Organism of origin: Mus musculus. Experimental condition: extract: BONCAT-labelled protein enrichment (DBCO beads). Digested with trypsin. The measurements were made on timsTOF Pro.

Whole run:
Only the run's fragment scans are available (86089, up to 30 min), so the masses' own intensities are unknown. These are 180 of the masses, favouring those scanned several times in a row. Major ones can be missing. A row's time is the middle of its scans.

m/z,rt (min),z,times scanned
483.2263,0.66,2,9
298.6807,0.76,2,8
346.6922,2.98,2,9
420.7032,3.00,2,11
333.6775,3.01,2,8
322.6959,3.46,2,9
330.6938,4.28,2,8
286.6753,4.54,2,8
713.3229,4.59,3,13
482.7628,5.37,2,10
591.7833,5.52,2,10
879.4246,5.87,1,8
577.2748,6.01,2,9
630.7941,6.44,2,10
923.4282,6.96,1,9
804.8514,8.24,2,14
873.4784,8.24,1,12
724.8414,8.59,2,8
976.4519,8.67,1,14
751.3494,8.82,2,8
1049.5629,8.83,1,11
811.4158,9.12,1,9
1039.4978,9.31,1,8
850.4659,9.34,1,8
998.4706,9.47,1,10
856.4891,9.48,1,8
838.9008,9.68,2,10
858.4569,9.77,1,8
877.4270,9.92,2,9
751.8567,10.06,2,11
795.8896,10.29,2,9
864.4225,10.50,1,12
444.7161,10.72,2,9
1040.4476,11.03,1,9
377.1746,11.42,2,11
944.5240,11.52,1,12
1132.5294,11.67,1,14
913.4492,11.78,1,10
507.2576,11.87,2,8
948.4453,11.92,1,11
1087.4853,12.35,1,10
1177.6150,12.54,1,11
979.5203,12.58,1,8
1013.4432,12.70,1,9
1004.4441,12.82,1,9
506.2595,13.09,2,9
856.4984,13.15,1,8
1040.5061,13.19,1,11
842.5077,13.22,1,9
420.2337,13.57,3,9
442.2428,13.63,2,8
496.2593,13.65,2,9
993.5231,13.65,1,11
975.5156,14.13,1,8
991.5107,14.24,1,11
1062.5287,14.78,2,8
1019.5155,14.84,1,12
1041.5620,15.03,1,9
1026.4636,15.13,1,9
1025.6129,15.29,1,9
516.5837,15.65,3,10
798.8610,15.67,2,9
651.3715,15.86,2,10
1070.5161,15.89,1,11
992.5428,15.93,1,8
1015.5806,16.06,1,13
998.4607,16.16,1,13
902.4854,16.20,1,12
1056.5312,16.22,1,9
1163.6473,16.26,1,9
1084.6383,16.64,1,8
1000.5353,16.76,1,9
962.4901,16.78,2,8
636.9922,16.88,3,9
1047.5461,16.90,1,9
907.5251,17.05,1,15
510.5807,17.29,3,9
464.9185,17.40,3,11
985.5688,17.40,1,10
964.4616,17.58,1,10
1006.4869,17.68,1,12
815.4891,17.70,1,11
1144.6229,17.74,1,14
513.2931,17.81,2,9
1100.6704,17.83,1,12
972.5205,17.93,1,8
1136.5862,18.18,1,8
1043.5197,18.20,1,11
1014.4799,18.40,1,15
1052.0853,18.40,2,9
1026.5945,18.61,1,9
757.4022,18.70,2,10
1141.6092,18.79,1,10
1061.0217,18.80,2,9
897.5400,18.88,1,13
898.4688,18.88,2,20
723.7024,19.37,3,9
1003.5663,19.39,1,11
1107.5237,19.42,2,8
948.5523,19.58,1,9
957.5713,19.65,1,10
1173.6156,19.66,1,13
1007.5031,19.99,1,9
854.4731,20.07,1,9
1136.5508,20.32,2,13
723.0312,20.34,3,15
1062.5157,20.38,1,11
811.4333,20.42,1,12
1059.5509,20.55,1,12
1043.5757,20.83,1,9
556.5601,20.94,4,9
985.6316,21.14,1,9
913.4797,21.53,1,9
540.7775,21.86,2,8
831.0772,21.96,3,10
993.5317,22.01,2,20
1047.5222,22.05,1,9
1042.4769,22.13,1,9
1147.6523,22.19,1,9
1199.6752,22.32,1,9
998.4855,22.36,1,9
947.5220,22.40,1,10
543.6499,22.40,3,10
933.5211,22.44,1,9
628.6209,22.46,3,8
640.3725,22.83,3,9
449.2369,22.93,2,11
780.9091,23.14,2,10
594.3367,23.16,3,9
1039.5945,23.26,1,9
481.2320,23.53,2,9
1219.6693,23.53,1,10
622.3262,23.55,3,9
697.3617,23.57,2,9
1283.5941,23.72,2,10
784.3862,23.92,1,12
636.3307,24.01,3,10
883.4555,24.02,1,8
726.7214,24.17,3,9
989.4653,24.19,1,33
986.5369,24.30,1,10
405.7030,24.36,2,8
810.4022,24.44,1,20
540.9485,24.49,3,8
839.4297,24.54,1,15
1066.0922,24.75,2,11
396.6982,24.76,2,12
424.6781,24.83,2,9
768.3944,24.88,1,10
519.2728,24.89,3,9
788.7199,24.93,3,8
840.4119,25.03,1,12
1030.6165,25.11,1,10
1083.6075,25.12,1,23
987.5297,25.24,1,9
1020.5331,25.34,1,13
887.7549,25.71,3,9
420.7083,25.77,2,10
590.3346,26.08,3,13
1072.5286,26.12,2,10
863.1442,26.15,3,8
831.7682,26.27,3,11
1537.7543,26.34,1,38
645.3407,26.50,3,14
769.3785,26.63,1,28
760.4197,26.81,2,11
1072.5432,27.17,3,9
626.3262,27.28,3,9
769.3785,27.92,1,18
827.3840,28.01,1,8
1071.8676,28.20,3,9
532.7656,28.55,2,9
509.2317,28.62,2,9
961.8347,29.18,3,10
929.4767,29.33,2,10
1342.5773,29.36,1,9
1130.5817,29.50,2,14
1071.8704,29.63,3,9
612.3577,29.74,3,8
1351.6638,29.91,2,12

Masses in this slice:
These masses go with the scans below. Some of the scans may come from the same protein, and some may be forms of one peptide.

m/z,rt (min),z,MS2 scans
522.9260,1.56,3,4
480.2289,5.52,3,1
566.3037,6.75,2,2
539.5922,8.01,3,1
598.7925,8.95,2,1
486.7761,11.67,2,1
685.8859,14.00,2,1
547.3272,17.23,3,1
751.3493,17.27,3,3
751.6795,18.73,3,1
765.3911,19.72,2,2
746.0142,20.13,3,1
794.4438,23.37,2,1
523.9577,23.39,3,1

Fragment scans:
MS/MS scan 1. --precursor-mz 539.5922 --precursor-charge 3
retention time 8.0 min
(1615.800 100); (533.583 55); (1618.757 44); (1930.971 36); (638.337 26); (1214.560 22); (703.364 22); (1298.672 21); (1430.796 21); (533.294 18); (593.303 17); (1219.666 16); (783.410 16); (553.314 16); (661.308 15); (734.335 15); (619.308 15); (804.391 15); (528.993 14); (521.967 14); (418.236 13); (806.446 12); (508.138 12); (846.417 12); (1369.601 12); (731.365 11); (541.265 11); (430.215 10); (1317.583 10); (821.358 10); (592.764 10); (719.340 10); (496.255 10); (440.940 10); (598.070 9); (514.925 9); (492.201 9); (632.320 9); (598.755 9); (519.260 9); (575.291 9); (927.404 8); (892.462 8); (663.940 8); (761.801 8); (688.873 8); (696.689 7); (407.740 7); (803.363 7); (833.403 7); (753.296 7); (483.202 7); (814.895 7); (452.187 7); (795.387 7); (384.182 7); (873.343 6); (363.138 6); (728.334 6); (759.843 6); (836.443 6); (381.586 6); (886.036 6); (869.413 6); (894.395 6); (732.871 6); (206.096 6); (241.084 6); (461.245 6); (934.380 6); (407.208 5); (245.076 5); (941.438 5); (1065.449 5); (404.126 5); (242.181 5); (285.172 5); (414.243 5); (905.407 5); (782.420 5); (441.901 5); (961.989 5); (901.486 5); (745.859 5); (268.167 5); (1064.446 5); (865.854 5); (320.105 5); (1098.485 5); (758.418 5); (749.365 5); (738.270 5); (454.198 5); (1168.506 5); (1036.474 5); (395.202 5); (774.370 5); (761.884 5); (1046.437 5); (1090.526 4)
Peak annotations:
- parent-H2O^3, 533.583
- b5, 553.314
- b6-NH3, 593.303
- b12-H2O^2, 598.755
- y5, 619.308
- y6, 734.335
- y7-H2O, 803.363
- y7, 821.358
- y10-H2O, 1046.437
- y10, 1064.446
- y10 M+1, 1065.449
Peptide candidates:
* REGPIGGESDSEEVR: 0.90
Source protein: Microtubule cross-linking factor 3 (Mtcl3, Q6NZL0)

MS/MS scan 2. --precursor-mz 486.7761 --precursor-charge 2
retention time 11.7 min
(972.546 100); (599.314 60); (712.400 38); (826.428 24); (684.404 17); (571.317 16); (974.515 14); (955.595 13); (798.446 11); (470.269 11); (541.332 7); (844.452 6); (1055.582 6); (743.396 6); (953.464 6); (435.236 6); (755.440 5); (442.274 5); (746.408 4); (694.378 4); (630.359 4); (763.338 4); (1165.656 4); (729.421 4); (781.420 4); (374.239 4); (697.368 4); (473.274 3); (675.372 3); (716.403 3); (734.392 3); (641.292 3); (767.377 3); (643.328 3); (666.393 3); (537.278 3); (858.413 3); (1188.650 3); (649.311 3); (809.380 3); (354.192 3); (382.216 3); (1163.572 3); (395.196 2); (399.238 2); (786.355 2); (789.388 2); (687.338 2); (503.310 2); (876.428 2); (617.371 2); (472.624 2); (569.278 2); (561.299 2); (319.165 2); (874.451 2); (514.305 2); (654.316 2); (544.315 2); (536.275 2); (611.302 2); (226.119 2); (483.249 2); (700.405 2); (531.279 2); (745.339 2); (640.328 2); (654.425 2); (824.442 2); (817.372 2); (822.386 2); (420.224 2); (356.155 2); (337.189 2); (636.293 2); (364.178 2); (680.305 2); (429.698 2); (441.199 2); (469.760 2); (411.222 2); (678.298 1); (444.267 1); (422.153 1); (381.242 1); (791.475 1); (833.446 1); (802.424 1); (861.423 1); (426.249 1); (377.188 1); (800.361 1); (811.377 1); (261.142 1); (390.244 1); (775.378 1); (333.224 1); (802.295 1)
Peak annotations:
- y3, 374.239
- b3-NH3, 382.216
- b3, 399.238
- a4, 442.274
- b4, 470.269
- a5, 571.317
- b5, 599.314
- y6, 675.372
- a6, 684.404
- b6-H2O, 694.378
- b6, 712.400
- a7, 798.446
- b7, 826.428
- parent, 972.546
Peptide candidates:
* [Formyl]-RITAELNK: 0.50
* RIT[Formyl]AELNK: 0.05
* something unlisted: 0.45
The peaks do not settle the modification site.
Source protein: Microtubule cross-linking factor 3 (Mtcl3, Q6NZL0), if the peptide is right

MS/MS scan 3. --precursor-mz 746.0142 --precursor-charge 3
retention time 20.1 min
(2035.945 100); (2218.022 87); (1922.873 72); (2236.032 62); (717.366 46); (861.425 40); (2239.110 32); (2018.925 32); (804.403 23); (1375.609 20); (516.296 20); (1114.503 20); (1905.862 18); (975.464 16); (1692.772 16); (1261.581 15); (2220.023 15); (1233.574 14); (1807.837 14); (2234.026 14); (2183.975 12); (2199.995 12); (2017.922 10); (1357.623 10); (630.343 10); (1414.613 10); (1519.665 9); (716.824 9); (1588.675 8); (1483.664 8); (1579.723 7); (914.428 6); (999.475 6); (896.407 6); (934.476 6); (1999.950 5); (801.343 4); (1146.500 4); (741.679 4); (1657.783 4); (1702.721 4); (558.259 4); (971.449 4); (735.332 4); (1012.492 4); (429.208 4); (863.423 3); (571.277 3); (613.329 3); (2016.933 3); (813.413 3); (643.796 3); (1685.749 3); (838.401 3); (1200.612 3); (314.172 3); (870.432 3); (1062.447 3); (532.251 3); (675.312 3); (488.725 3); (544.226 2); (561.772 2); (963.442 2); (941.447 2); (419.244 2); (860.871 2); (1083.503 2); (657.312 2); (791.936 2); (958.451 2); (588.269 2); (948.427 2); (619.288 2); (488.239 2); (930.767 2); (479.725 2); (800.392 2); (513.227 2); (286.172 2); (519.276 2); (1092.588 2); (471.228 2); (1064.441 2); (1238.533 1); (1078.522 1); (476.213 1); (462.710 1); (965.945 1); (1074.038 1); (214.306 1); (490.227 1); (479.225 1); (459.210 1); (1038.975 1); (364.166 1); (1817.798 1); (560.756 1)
Peak annotations:
- a3, 286.172
- b3, 314.172
- y3, 419.244
- y9-H2O^2, 479.225
- y9-NH3^2, 479.725
- y9^2, 488.239
- y4, 516.296
- b5, 544.226
- y10^2, 561.772
- y11^2, 619.288
- y5, 630.343
- b6, 657.312
- b13^2, 716.824
- y6, 717.366
- y7, 804.403
- b7, 813.413
- y15-NH3^2, 838.401
- b16^2, 860.871
- y8, 861.425
- b8, 870.432
- y9-NH3, 958.451
- b18^2, 965.945
- y9, 975.464
- b9, 999.475
- b10, 1114.503
- a11, 1233.574
- b11, 1261.581
- b12, 1375.609
- b13-H2O, 1414.613
- b14, 1519.665
- y14, 1579.723
- b15-H2O, 1588.675
- b16-H2O, 1702.721
- y16, 1807.837
- b17, 1817.798
- y17-NH3, 1905.862
- y17, 1922.873
- y18-H2O, 2017.922
- y18-NH3, 2018.925
- y18, 2035.945
- parent, 2236.032
Peptide candidates:
* AELDDLRGEDFNGSSNPLMR: 0.99
Source protein: Microtubule cross-linking factor 3 (Mtcl3, Q6NZL0)

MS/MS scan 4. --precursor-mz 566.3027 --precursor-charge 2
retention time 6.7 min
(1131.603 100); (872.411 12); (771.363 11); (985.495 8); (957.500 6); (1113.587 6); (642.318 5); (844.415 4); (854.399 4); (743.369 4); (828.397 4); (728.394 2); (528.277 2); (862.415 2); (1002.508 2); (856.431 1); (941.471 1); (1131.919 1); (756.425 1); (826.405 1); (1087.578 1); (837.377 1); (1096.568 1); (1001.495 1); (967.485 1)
Peak annotations:
- b4, 528.277
- b5, 642.318
- a6, 743.369
- b6, 771.363
- a7, 844.415
- b7-H2O, 854.399
- y7, 862.415
- b7, 872.411
- a8, 957.500
- b8-H2O, 967.485
- b8, 985.495
- y8-NH3, 1001.495
- parent, 1131.603
Peptide candidates:
* LREENETLK: 0.99
Source protein: Microtubule cross-linking factor 3 (Mtcl3, Q6NZL0)

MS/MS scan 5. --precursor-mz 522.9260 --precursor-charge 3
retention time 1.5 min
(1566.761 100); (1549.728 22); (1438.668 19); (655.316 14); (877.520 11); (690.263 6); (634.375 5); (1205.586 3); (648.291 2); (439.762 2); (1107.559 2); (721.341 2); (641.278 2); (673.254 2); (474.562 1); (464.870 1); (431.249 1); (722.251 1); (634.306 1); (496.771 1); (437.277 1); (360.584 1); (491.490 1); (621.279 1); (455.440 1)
Peak annotations:
- y8^2, 496.771
- y5, 634.375
- y11^2, 655.316
- b6, 690.263
- y7, 877.520
- y9, 1107.559
- y10-NH3, 1205.586
- y12, 1438.668
- parent, 1566.761
Peptide candidates:
* KESDDDSRPPHRK: 0.99
Source protein: Microtubule cross-linking factor 3 (Mtcl3, Q6NZL0)

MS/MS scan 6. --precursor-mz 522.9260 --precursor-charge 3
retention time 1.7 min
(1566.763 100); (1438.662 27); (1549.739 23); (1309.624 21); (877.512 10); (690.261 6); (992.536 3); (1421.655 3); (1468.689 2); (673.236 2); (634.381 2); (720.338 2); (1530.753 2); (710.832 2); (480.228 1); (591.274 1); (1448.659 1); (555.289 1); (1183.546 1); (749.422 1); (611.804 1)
Same precursor as scan 5 and at about the same time. Recurring here: scan 5's b6, y5, y7 and y12.
Peak annotations:
- y12^3, 480.228
- y10^2, 611.804
- y5, 634.381
- b6-NH3, 673.236
- b6, 690.261
- b12^2, 710.832
- y7, 877.512
- y8, 992.536
- y11, 1309.624
- y12-NH3, 1421.655
- y12, 1438.662
- parent, 1566.763
Peptide candidates:
* KESDDDSRPPHRK: 0.99
Source protein: Microtubule cross-linking factor 3 (Mtcl3, Q6NZL0)

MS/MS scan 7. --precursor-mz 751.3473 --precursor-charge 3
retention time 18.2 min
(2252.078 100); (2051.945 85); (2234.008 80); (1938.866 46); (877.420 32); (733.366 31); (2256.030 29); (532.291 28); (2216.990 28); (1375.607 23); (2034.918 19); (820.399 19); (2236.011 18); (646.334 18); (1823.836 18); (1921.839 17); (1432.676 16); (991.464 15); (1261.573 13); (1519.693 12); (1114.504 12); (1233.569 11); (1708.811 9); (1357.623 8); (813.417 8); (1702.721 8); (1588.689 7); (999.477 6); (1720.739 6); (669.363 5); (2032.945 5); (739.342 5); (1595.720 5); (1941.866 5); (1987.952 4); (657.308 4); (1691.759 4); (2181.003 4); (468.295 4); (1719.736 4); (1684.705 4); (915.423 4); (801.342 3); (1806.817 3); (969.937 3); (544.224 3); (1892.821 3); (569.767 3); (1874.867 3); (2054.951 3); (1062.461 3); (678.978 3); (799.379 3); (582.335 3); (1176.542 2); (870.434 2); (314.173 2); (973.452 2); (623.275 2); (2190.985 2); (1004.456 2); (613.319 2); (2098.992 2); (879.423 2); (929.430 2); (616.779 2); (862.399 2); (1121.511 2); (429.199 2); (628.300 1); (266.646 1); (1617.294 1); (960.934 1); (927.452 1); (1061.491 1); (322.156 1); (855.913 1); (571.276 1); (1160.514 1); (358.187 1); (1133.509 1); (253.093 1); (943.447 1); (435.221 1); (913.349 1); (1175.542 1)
Against scan 3, the neutral mass is about 16.00 Da heavier. Shared peaks include that scan's b5, b6, b7, b8, b9, b10, b11 and b12. Moved by the same mass: that scan's y4 to 532.291, y5 to 646.334, y6 to 733.366, y7 to 820.399, y8 to 877.420.
Peak annotations:
- y4^2, 266.646
- b3, 314.173
- y2, 322.156
- b4, 429.199
- y4-CH4SO, 468.295
- y4, 532.291
- b5, 544.224
- y10^2, 569.767
- y5-CH4SO, 582.335
- y5, 646.334
- b6, 657.308
- y6, 733.366
- b7, 813.417
- y7, 820.399
- b8, 870.434
- y8, 877.420
- y17-H2O^2, 960.934
- y17^2, 969.937
- y9-H2O, 973.452
- y9, 991.464
- b9, 999.477
- b10, 1114.504
- y10-NH3, 1121.511
- a11, 1233.569
- b11, 1261.573
- b12, 1375.607
- b15-H2O, 1588.689
- y14, 1595.720
- b16-H2O, 1702.721
- y15, 1708.811
- b16, 1720.739
- y16-NH3, 1806.817
- y16, 1823.836
- y17-CH4SO, 1874.867
- y17-NH3, 1921.839
- y17, 1938.866
- y18-CH4SO, 1987.952
- y18-NH3, 2034.918
- y18, 2051.945
- y19, 2181.003
Peptide candidates:
* AELDDLRGEDFNGSSNPLM[Oxidation]R: 0.99
Source protein: Microtubule cross-linking factor 3 (Mtcl3, Q6NZL0)

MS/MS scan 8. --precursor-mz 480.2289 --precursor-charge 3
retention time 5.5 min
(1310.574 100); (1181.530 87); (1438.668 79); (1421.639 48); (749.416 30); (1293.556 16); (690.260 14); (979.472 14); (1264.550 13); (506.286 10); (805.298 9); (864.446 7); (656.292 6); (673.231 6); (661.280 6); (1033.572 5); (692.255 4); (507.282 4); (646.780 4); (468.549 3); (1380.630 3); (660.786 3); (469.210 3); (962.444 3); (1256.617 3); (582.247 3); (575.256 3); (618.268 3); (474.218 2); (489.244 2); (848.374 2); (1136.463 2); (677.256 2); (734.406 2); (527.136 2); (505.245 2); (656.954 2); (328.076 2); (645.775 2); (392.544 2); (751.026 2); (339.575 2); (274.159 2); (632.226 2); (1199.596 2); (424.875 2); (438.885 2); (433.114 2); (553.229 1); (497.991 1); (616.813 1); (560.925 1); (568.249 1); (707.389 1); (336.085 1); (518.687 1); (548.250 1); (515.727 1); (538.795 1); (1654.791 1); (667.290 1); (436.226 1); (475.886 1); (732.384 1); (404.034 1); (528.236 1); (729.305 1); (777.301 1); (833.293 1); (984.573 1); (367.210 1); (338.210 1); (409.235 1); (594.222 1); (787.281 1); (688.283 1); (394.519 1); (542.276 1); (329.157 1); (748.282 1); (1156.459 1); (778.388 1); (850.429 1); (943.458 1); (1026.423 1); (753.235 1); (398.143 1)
Relative to scan 5, the neutral mass is about 128.09 Da lighter. Shared peaks include that scan's b6. Shifted by that mass: scan 5's y5 to 506.286 (y4 here), y7 to 749.416 (y6 here), y9 to 979.472 (y8 here), y12 to 1310.574 (y11 here).
Peak annotations:
- y10^3, 394.519
- y3, 409.235
- parent-H2O^3, 474.218
- y4, 506.286
- b9^2, 515.727
- y11-H2O^2, 646.780
- b6-NH3, 673.231
- b6, 690.260
- y6-NH3, 732.384
- y6, 749.416
- b7, 777.301
- y7, 864.446
- y8-NH3, 962.444
- y8, 979.472
- y10, 1181.530
- b11, 1264.550
- y11-NH3, 1293.556
- y11, 1310.574
- parent, 1438.668
Peptide candidates:
* KESDDDSRPPHR: 0.99
Source protein: Microtubule cross-linking factor 3 (Mtcl3, Q6NZL0)

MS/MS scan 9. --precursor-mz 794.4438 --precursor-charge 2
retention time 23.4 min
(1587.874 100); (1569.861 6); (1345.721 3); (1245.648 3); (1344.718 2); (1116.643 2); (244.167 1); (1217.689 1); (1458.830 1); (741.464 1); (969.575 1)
Peak annotations:
- y2, 244.167
- y6, 741.464
- y8, 969.575
- y9, 1116.643
- y10, 1217.689
- b10, 1245.648
- b11, 1344.718
- b11 M+1, 1345.721
- y12, 1458.830
- parent, 1587.874
Peptide candidates:
* ELQTFIDRLEVPK: 0.90
Source protein: Microtubule cross-linking factor 3 (Mtcl3, Q6NZL0)

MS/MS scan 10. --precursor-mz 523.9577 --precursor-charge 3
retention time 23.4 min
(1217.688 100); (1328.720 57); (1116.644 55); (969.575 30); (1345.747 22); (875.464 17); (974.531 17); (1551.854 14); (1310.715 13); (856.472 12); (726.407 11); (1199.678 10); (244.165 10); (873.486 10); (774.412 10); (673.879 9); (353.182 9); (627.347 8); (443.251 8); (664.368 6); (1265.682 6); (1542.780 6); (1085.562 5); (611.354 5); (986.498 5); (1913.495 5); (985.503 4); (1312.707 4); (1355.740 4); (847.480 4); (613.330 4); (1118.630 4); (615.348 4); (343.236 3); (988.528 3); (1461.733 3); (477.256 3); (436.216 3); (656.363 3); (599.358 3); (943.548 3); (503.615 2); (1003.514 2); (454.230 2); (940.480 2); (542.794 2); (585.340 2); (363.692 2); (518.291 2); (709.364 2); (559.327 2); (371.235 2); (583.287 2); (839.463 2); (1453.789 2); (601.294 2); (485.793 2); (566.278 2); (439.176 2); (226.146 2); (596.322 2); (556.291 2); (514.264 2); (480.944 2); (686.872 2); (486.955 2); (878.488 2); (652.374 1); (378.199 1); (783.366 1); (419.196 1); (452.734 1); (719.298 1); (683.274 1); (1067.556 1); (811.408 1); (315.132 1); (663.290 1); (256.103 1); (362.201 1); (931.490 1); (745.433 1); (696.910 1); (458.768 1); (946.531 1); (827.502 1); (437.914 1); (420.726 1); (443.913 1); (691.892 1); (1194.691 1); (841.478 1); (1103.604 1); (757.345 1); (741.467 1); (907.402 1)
Compared with scan 9, this peptide measures about 18.02 Da lighter. Shared peaks include that scan's y2, y6, y8, y9 and y10.
Peak annotations:
- y2, 244.165
- y3, 343.236
- b3, 353.182
- y6^2, 371.235
- b4-H2O, 436.216
- b4, 454.230
- internal DRLE, 514.264
- parent-NH3^3, 518.291
- b5-H2O, 583.287
- b5, 601.294
- y11-H2O^2, 664.368
- y6, 741.467
- b7-H2O, 811.408
- y7-NH3, 839.463
- y8, 969.575
- b8, 985.503
- b8 M+1, 986.498
- y9, 1116.644
- y10-H2O, 1199.678
- y10, 1217.688
- y11-NH3, 1328.720
- y11, 1345.747
Peptide candidates:
* [Glu->pyro-Glu]-ELQTFIDRLEVPK: 0.60
* something unlisted: 0.40
Source protein: Microtubule cross-linking factor 3 (Mtcl3, Q6NZL0), if the peptide is right

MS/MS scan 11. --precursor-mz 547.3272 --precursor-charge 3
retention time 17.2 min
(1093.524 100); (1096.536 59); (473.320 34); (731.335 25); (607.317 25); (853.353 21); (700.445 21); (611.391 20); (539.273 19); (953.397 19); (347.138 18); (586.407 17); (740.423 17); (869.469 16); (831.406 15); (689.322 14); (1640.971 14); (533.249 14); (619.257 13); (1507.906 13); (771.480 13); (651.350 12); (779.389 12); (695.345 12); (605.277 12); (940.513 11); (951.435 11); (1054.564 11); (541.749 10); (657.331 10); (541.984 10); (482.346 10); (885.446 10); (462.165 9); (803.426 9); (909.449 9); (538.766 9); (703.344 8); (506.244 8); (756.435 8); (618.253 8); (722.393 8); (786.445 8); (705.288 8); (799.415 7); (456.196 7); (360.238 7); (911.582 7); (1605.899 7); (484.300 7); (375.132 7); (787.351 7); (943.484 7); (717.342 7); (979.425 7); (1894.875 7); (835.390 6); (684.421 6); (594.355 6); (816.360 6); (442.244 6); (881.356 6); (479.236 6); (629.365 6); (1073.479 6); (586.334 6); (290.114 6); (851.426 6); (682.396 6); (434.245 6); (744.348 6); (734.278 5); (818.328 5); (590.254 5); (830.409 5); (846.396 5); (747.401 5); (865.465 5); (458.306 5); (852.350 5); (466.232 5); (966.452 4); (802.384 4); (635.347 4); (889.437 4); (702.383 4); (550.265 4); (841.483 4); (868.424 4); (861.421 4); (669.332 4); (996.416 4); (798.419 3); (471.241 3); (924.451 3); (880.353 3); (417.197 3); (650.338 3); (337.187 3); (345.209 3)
Peak annotations:
- y3, 360.238
- y4, 473.320
- b4, 482.346
- y5, 586.407
- b5-NH3, 594.355
- b5, 611.391
- y6, 700.445
- b6, 740.423
- y7, 771.480
- a7, 841.483
- b7, 869.469
- b8, 940.513
- b9, 1054.564
Peptide candidates:
* LRLVEEEANILGRK: 0.90
Source protein: Microtubule cross-linking factor 3 (Mtcl3, Q6NZL0)

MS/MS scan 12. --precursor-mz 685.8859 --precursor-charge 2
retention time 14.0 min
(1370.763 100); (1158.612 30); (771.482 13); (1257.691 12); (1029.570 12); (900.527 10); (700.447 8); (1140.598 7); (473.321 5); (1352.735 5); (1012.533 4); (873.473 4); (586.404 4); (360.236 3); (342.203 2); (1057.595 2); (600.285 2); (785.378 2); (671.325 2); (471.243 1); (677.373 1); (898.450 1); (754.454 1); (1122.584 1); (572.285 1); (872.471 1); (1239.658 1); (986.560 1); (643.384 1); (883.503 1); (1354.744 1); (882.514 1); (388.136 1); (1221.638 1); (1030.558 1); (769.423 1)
Against scan 11, this peptide measures about 269.20 Da lighter. The peaks in common include that scan's y3, y4, y5, y6 and y7. Shifted by that mass: scan 11's b8 to 671.325 (b6 here).
Peak annotations:
- b3, 342.203
- y3, 360.236
- internal EEE, 388.136
- b4, 471.243
- y4, 473.321
- y5, 586.404
- b5, 600.285
- b6, 671.325
- parent-NH3^2, 677.373
- y6, 700.447
- y7-NH3, 754.454
- y7, 771.482
- y8-H2O, 882.514
- y8-NH3, 883.503
- b8, 898.450
- y8, 900.527
- y9, 1029.570
- y10-H2O, 1140.598
- y10, 1158.612
- y11, 1257.691
- parent, 1370.763
Peptide candidates:
* LVEEEANILGRK: 0.99
Source protein: Microtubule cross-linking factor 3 (Mtcl3, Q6NZL0)

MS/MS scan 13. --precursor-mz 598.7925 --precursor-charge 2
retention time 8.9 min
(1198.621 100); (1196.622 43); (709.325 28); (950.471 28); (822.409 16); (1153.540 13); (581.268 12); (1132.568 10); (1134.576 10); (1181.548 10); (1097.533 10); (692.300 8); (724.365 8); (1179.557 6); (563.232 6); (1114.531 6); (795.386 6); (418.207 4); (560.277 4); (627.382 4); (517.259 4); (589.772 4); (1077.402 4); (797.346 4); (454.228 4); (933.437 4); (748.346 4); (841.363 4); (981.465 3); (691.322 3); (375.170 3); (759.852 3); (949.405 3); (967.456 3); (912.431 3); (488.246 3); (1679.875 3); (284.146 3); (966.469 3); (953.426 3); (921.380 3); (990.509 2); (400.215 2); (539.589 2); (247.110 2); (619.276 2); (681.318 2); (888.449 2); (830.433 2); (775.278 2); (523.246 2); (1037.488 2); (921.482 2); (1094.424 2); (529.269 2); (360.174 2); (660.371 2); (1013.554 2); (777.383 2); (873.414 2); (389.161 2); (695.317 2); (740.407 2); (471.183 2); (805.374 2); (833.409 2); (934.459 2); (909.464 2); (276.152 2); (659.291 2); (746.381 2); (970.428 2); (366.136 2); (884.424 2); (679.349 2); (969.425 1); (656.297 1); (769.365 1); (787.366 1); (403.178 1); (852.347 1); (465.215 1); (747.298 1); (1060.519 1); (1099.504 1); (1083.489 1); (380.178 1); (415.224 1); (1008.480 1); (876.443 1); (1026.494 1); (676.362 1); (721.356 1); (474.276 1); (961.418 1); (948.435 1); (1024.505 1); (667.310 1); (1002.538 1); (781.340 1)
Peak annotations:
- b2, 247.110
- b3, 375.170
- y3, 418.207
- b4, 488.246
- y4, 581.268
- y5-H2O, 691.322
- y5-NH3, 692.300
- y5, 709.325
- y6-NH3, 805.374
- y6, 822.409
- y7-NH3, 933.437
- y7, 950.471
Peptide candidates:
* VM[Oxidation]QLQYENR: 0.99
Source protein: Microtubule cross-linking factor 3 (Mtcl3, Q6NZL0)

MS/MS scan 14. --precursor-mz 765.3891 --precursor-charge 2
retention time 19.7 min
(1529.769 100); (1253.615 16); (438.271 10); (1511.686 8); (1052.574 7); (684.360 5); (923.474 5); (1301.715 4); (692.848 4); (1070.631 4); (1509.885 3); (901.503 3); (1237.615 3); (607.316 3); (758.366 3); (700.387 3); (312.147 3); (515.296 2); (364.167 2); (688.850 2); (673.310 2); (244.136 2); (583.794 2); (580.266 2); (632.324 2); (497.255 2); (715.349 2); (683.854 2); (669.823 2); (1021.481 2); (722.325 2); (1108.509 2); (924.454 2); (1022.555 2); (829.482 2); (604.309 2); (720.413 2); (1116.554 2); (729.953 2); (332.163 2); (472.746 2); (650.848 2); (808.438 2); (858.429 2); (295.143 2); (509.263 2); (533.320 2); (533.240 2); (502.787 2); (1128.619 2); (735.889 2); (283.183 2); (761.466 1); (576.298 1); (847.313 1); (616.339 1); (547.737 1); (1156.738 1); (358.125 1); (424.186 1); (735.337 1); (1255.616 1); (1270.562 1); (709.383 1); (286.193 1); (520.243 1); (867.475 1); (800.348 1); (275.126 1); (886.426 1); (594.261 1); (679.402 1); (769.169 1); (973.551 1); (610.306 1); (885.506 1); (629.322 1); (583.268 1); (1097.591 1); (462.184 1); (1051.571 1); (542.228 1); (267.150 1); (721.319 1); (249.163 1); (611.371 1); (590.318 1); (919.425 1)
Peak annotations:
- a2, 249.163
- y4, 533.320
- y9^2, 583.794
- b5, 607.316
- y11^2, 683.854
- b6, 722.325
- y6, 808.438
- y7, 923.474
- y8, 1051.571
- y10, 1253.615
- b10, 1270.562
- parent, 1529.769
Peptide candidates:
* YLSDKDFQC[Carbamidomethyl]LIK: 0.90
Source protein: PX domain-containing protein kinase-like protein (Pxk, Q8BX57)

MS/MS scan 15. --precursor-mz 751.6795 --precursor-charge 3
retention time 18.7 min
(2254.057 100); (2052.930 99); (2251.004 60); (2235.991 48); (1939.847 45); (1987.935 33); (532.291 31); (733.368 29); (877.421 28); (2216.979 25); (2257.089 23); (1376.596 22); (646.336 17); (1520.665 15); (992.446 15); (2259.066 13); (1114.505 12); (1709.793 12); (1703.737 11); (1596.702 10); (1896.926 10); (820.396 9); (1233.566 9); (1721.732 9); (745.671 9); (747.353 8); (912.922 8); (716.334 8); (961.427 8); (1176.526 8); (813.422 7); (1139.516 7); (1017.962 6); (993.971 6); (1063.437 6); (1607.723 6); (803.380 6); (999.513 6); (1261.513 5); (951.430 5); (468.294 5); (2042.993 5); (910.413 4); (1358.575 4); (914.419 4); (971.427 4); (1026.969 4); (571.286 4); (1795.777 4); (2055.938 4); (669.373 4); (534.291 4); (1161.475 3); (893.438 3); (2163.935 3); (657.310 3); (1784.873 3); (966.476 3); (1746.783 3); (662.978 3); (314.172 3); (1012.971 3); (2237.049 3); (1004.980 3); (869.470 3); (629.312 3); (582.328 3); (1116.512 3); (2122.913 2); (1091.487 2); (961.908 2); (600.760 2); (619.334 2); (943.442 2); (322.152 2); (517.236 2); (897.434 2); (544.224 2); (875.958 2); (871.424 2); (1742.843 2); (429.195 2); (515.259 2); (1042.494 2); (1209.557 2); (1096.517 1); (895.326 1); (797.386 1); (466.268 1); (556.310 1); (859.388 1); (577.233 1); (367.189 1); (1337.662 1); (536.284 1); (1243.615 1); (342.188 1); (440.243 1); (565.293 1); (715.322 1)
Relative to scan 7, this peptide measures about 1.00 Da heavier. The peaks in common include scan 7's b7, b10, y2, y4, y5, y6, y7 and y8. Shifted by that mass: that scan's b12 to 1376.596, b16 to 1721.732, y9 to 992.446, y14 to 1596.702, y15 to 1709.793.
Peak annotations:
- b3, 314.172
- y2, 322.152
- y6^2, 367.189
- b4, 429.195
- y4-CH4SO, 468.294
- y4-NH3, 515.259
- y4, 532.291
- b5, 544.224
- y5-NH3, 629.312
- y5, 646.336
- b6, 657.310
- y6-CH4SO, 669.373
- y6-NH3, 716.334
- y6, 733.368
- parent-H2O^3, 745.671
- y7-NH3, 803.380
- b7, 813.422
- y7, 820.396
- y8, 877.421
- y16^2, 912.922
- y17-H2O^2, 961.427
- y17-NH3^2, 961.908
- y9, 992.446
- y18-H2O^2, 1017.962
- y18^2, 1026.969
- y19^2, 1091.487
- b10, 1114.505
- y10, 1139.516
- b12-H2O, 1358.575
- b12, 1376.596
- b14, 1520.665
- y14, 1596.702
- b16-H2O, 1703.737
- y15, 1709.793
- b16, 1721.732
- y17, 1939.847
- y18, 2052.930
Peptide candidates:
* AELDDLRGEDFN[Deamidated]GSSNPLM[Oxidation]R: 0.95
Source protein: Microtubule cross-linking factor 3 (Mtcl3, Q6NZL0)

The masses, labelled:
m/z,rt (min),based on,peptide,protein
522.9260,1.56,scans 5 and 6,KESDDDSRPPHRK,Mtcl3
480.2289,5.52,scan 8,KESDDDSRPPHR,Mtcl3
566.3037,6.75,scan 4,LREENETLK,Mtcl3
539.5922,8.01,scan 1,REGPIGGESDSEEVR,Mtcl3
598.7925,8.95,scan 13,VM[Oxidation]QLQYENR,Mtcl3
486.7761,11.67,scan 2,[Formyl]-RITAELNK (only a guess),"Mtcl3, if the peptide is right"
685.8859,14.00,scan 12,LVEEEANILGRK,Mtcl3
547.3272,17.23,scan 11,LRLVEEEANILGRK,Mtcl3
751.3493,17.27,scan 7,AELDDLRGEDFNGSSNPLM[Oxidation]R,Mtcl3
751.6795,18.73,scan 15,AELDDLRGEDFN[Deamidated]GSSNPLM[Oxidation]R,Mtcl3
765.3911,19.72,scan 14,YLSDKDFQC[Carbamidomethyl]LIK,Pxk
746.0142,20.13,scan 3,AELDDLRGEDFNGSSNPLMR,Mtcl3
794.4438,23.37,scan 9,ELQTFIDRLEVPK,Mtcl3
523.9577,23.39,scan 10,[Glu->pyro-Glu]-ELQTFIDRLEVPK (uncertain),"Mtcl3, if the peptide is right"

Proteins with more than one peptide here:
- Scans 1, 3, 4, 5, 6, 7, 8, 9, 11, 12, 13 and 15: 9 peptides of Microtubule cross-linking factor 3 (Mtcl3, Q6NZL0). These scans cover residues 357-365, 589-602, 615-634, 717-725, 758-785 and 882-894 of its 945 residues. Scans 2 and 10 may belong here too.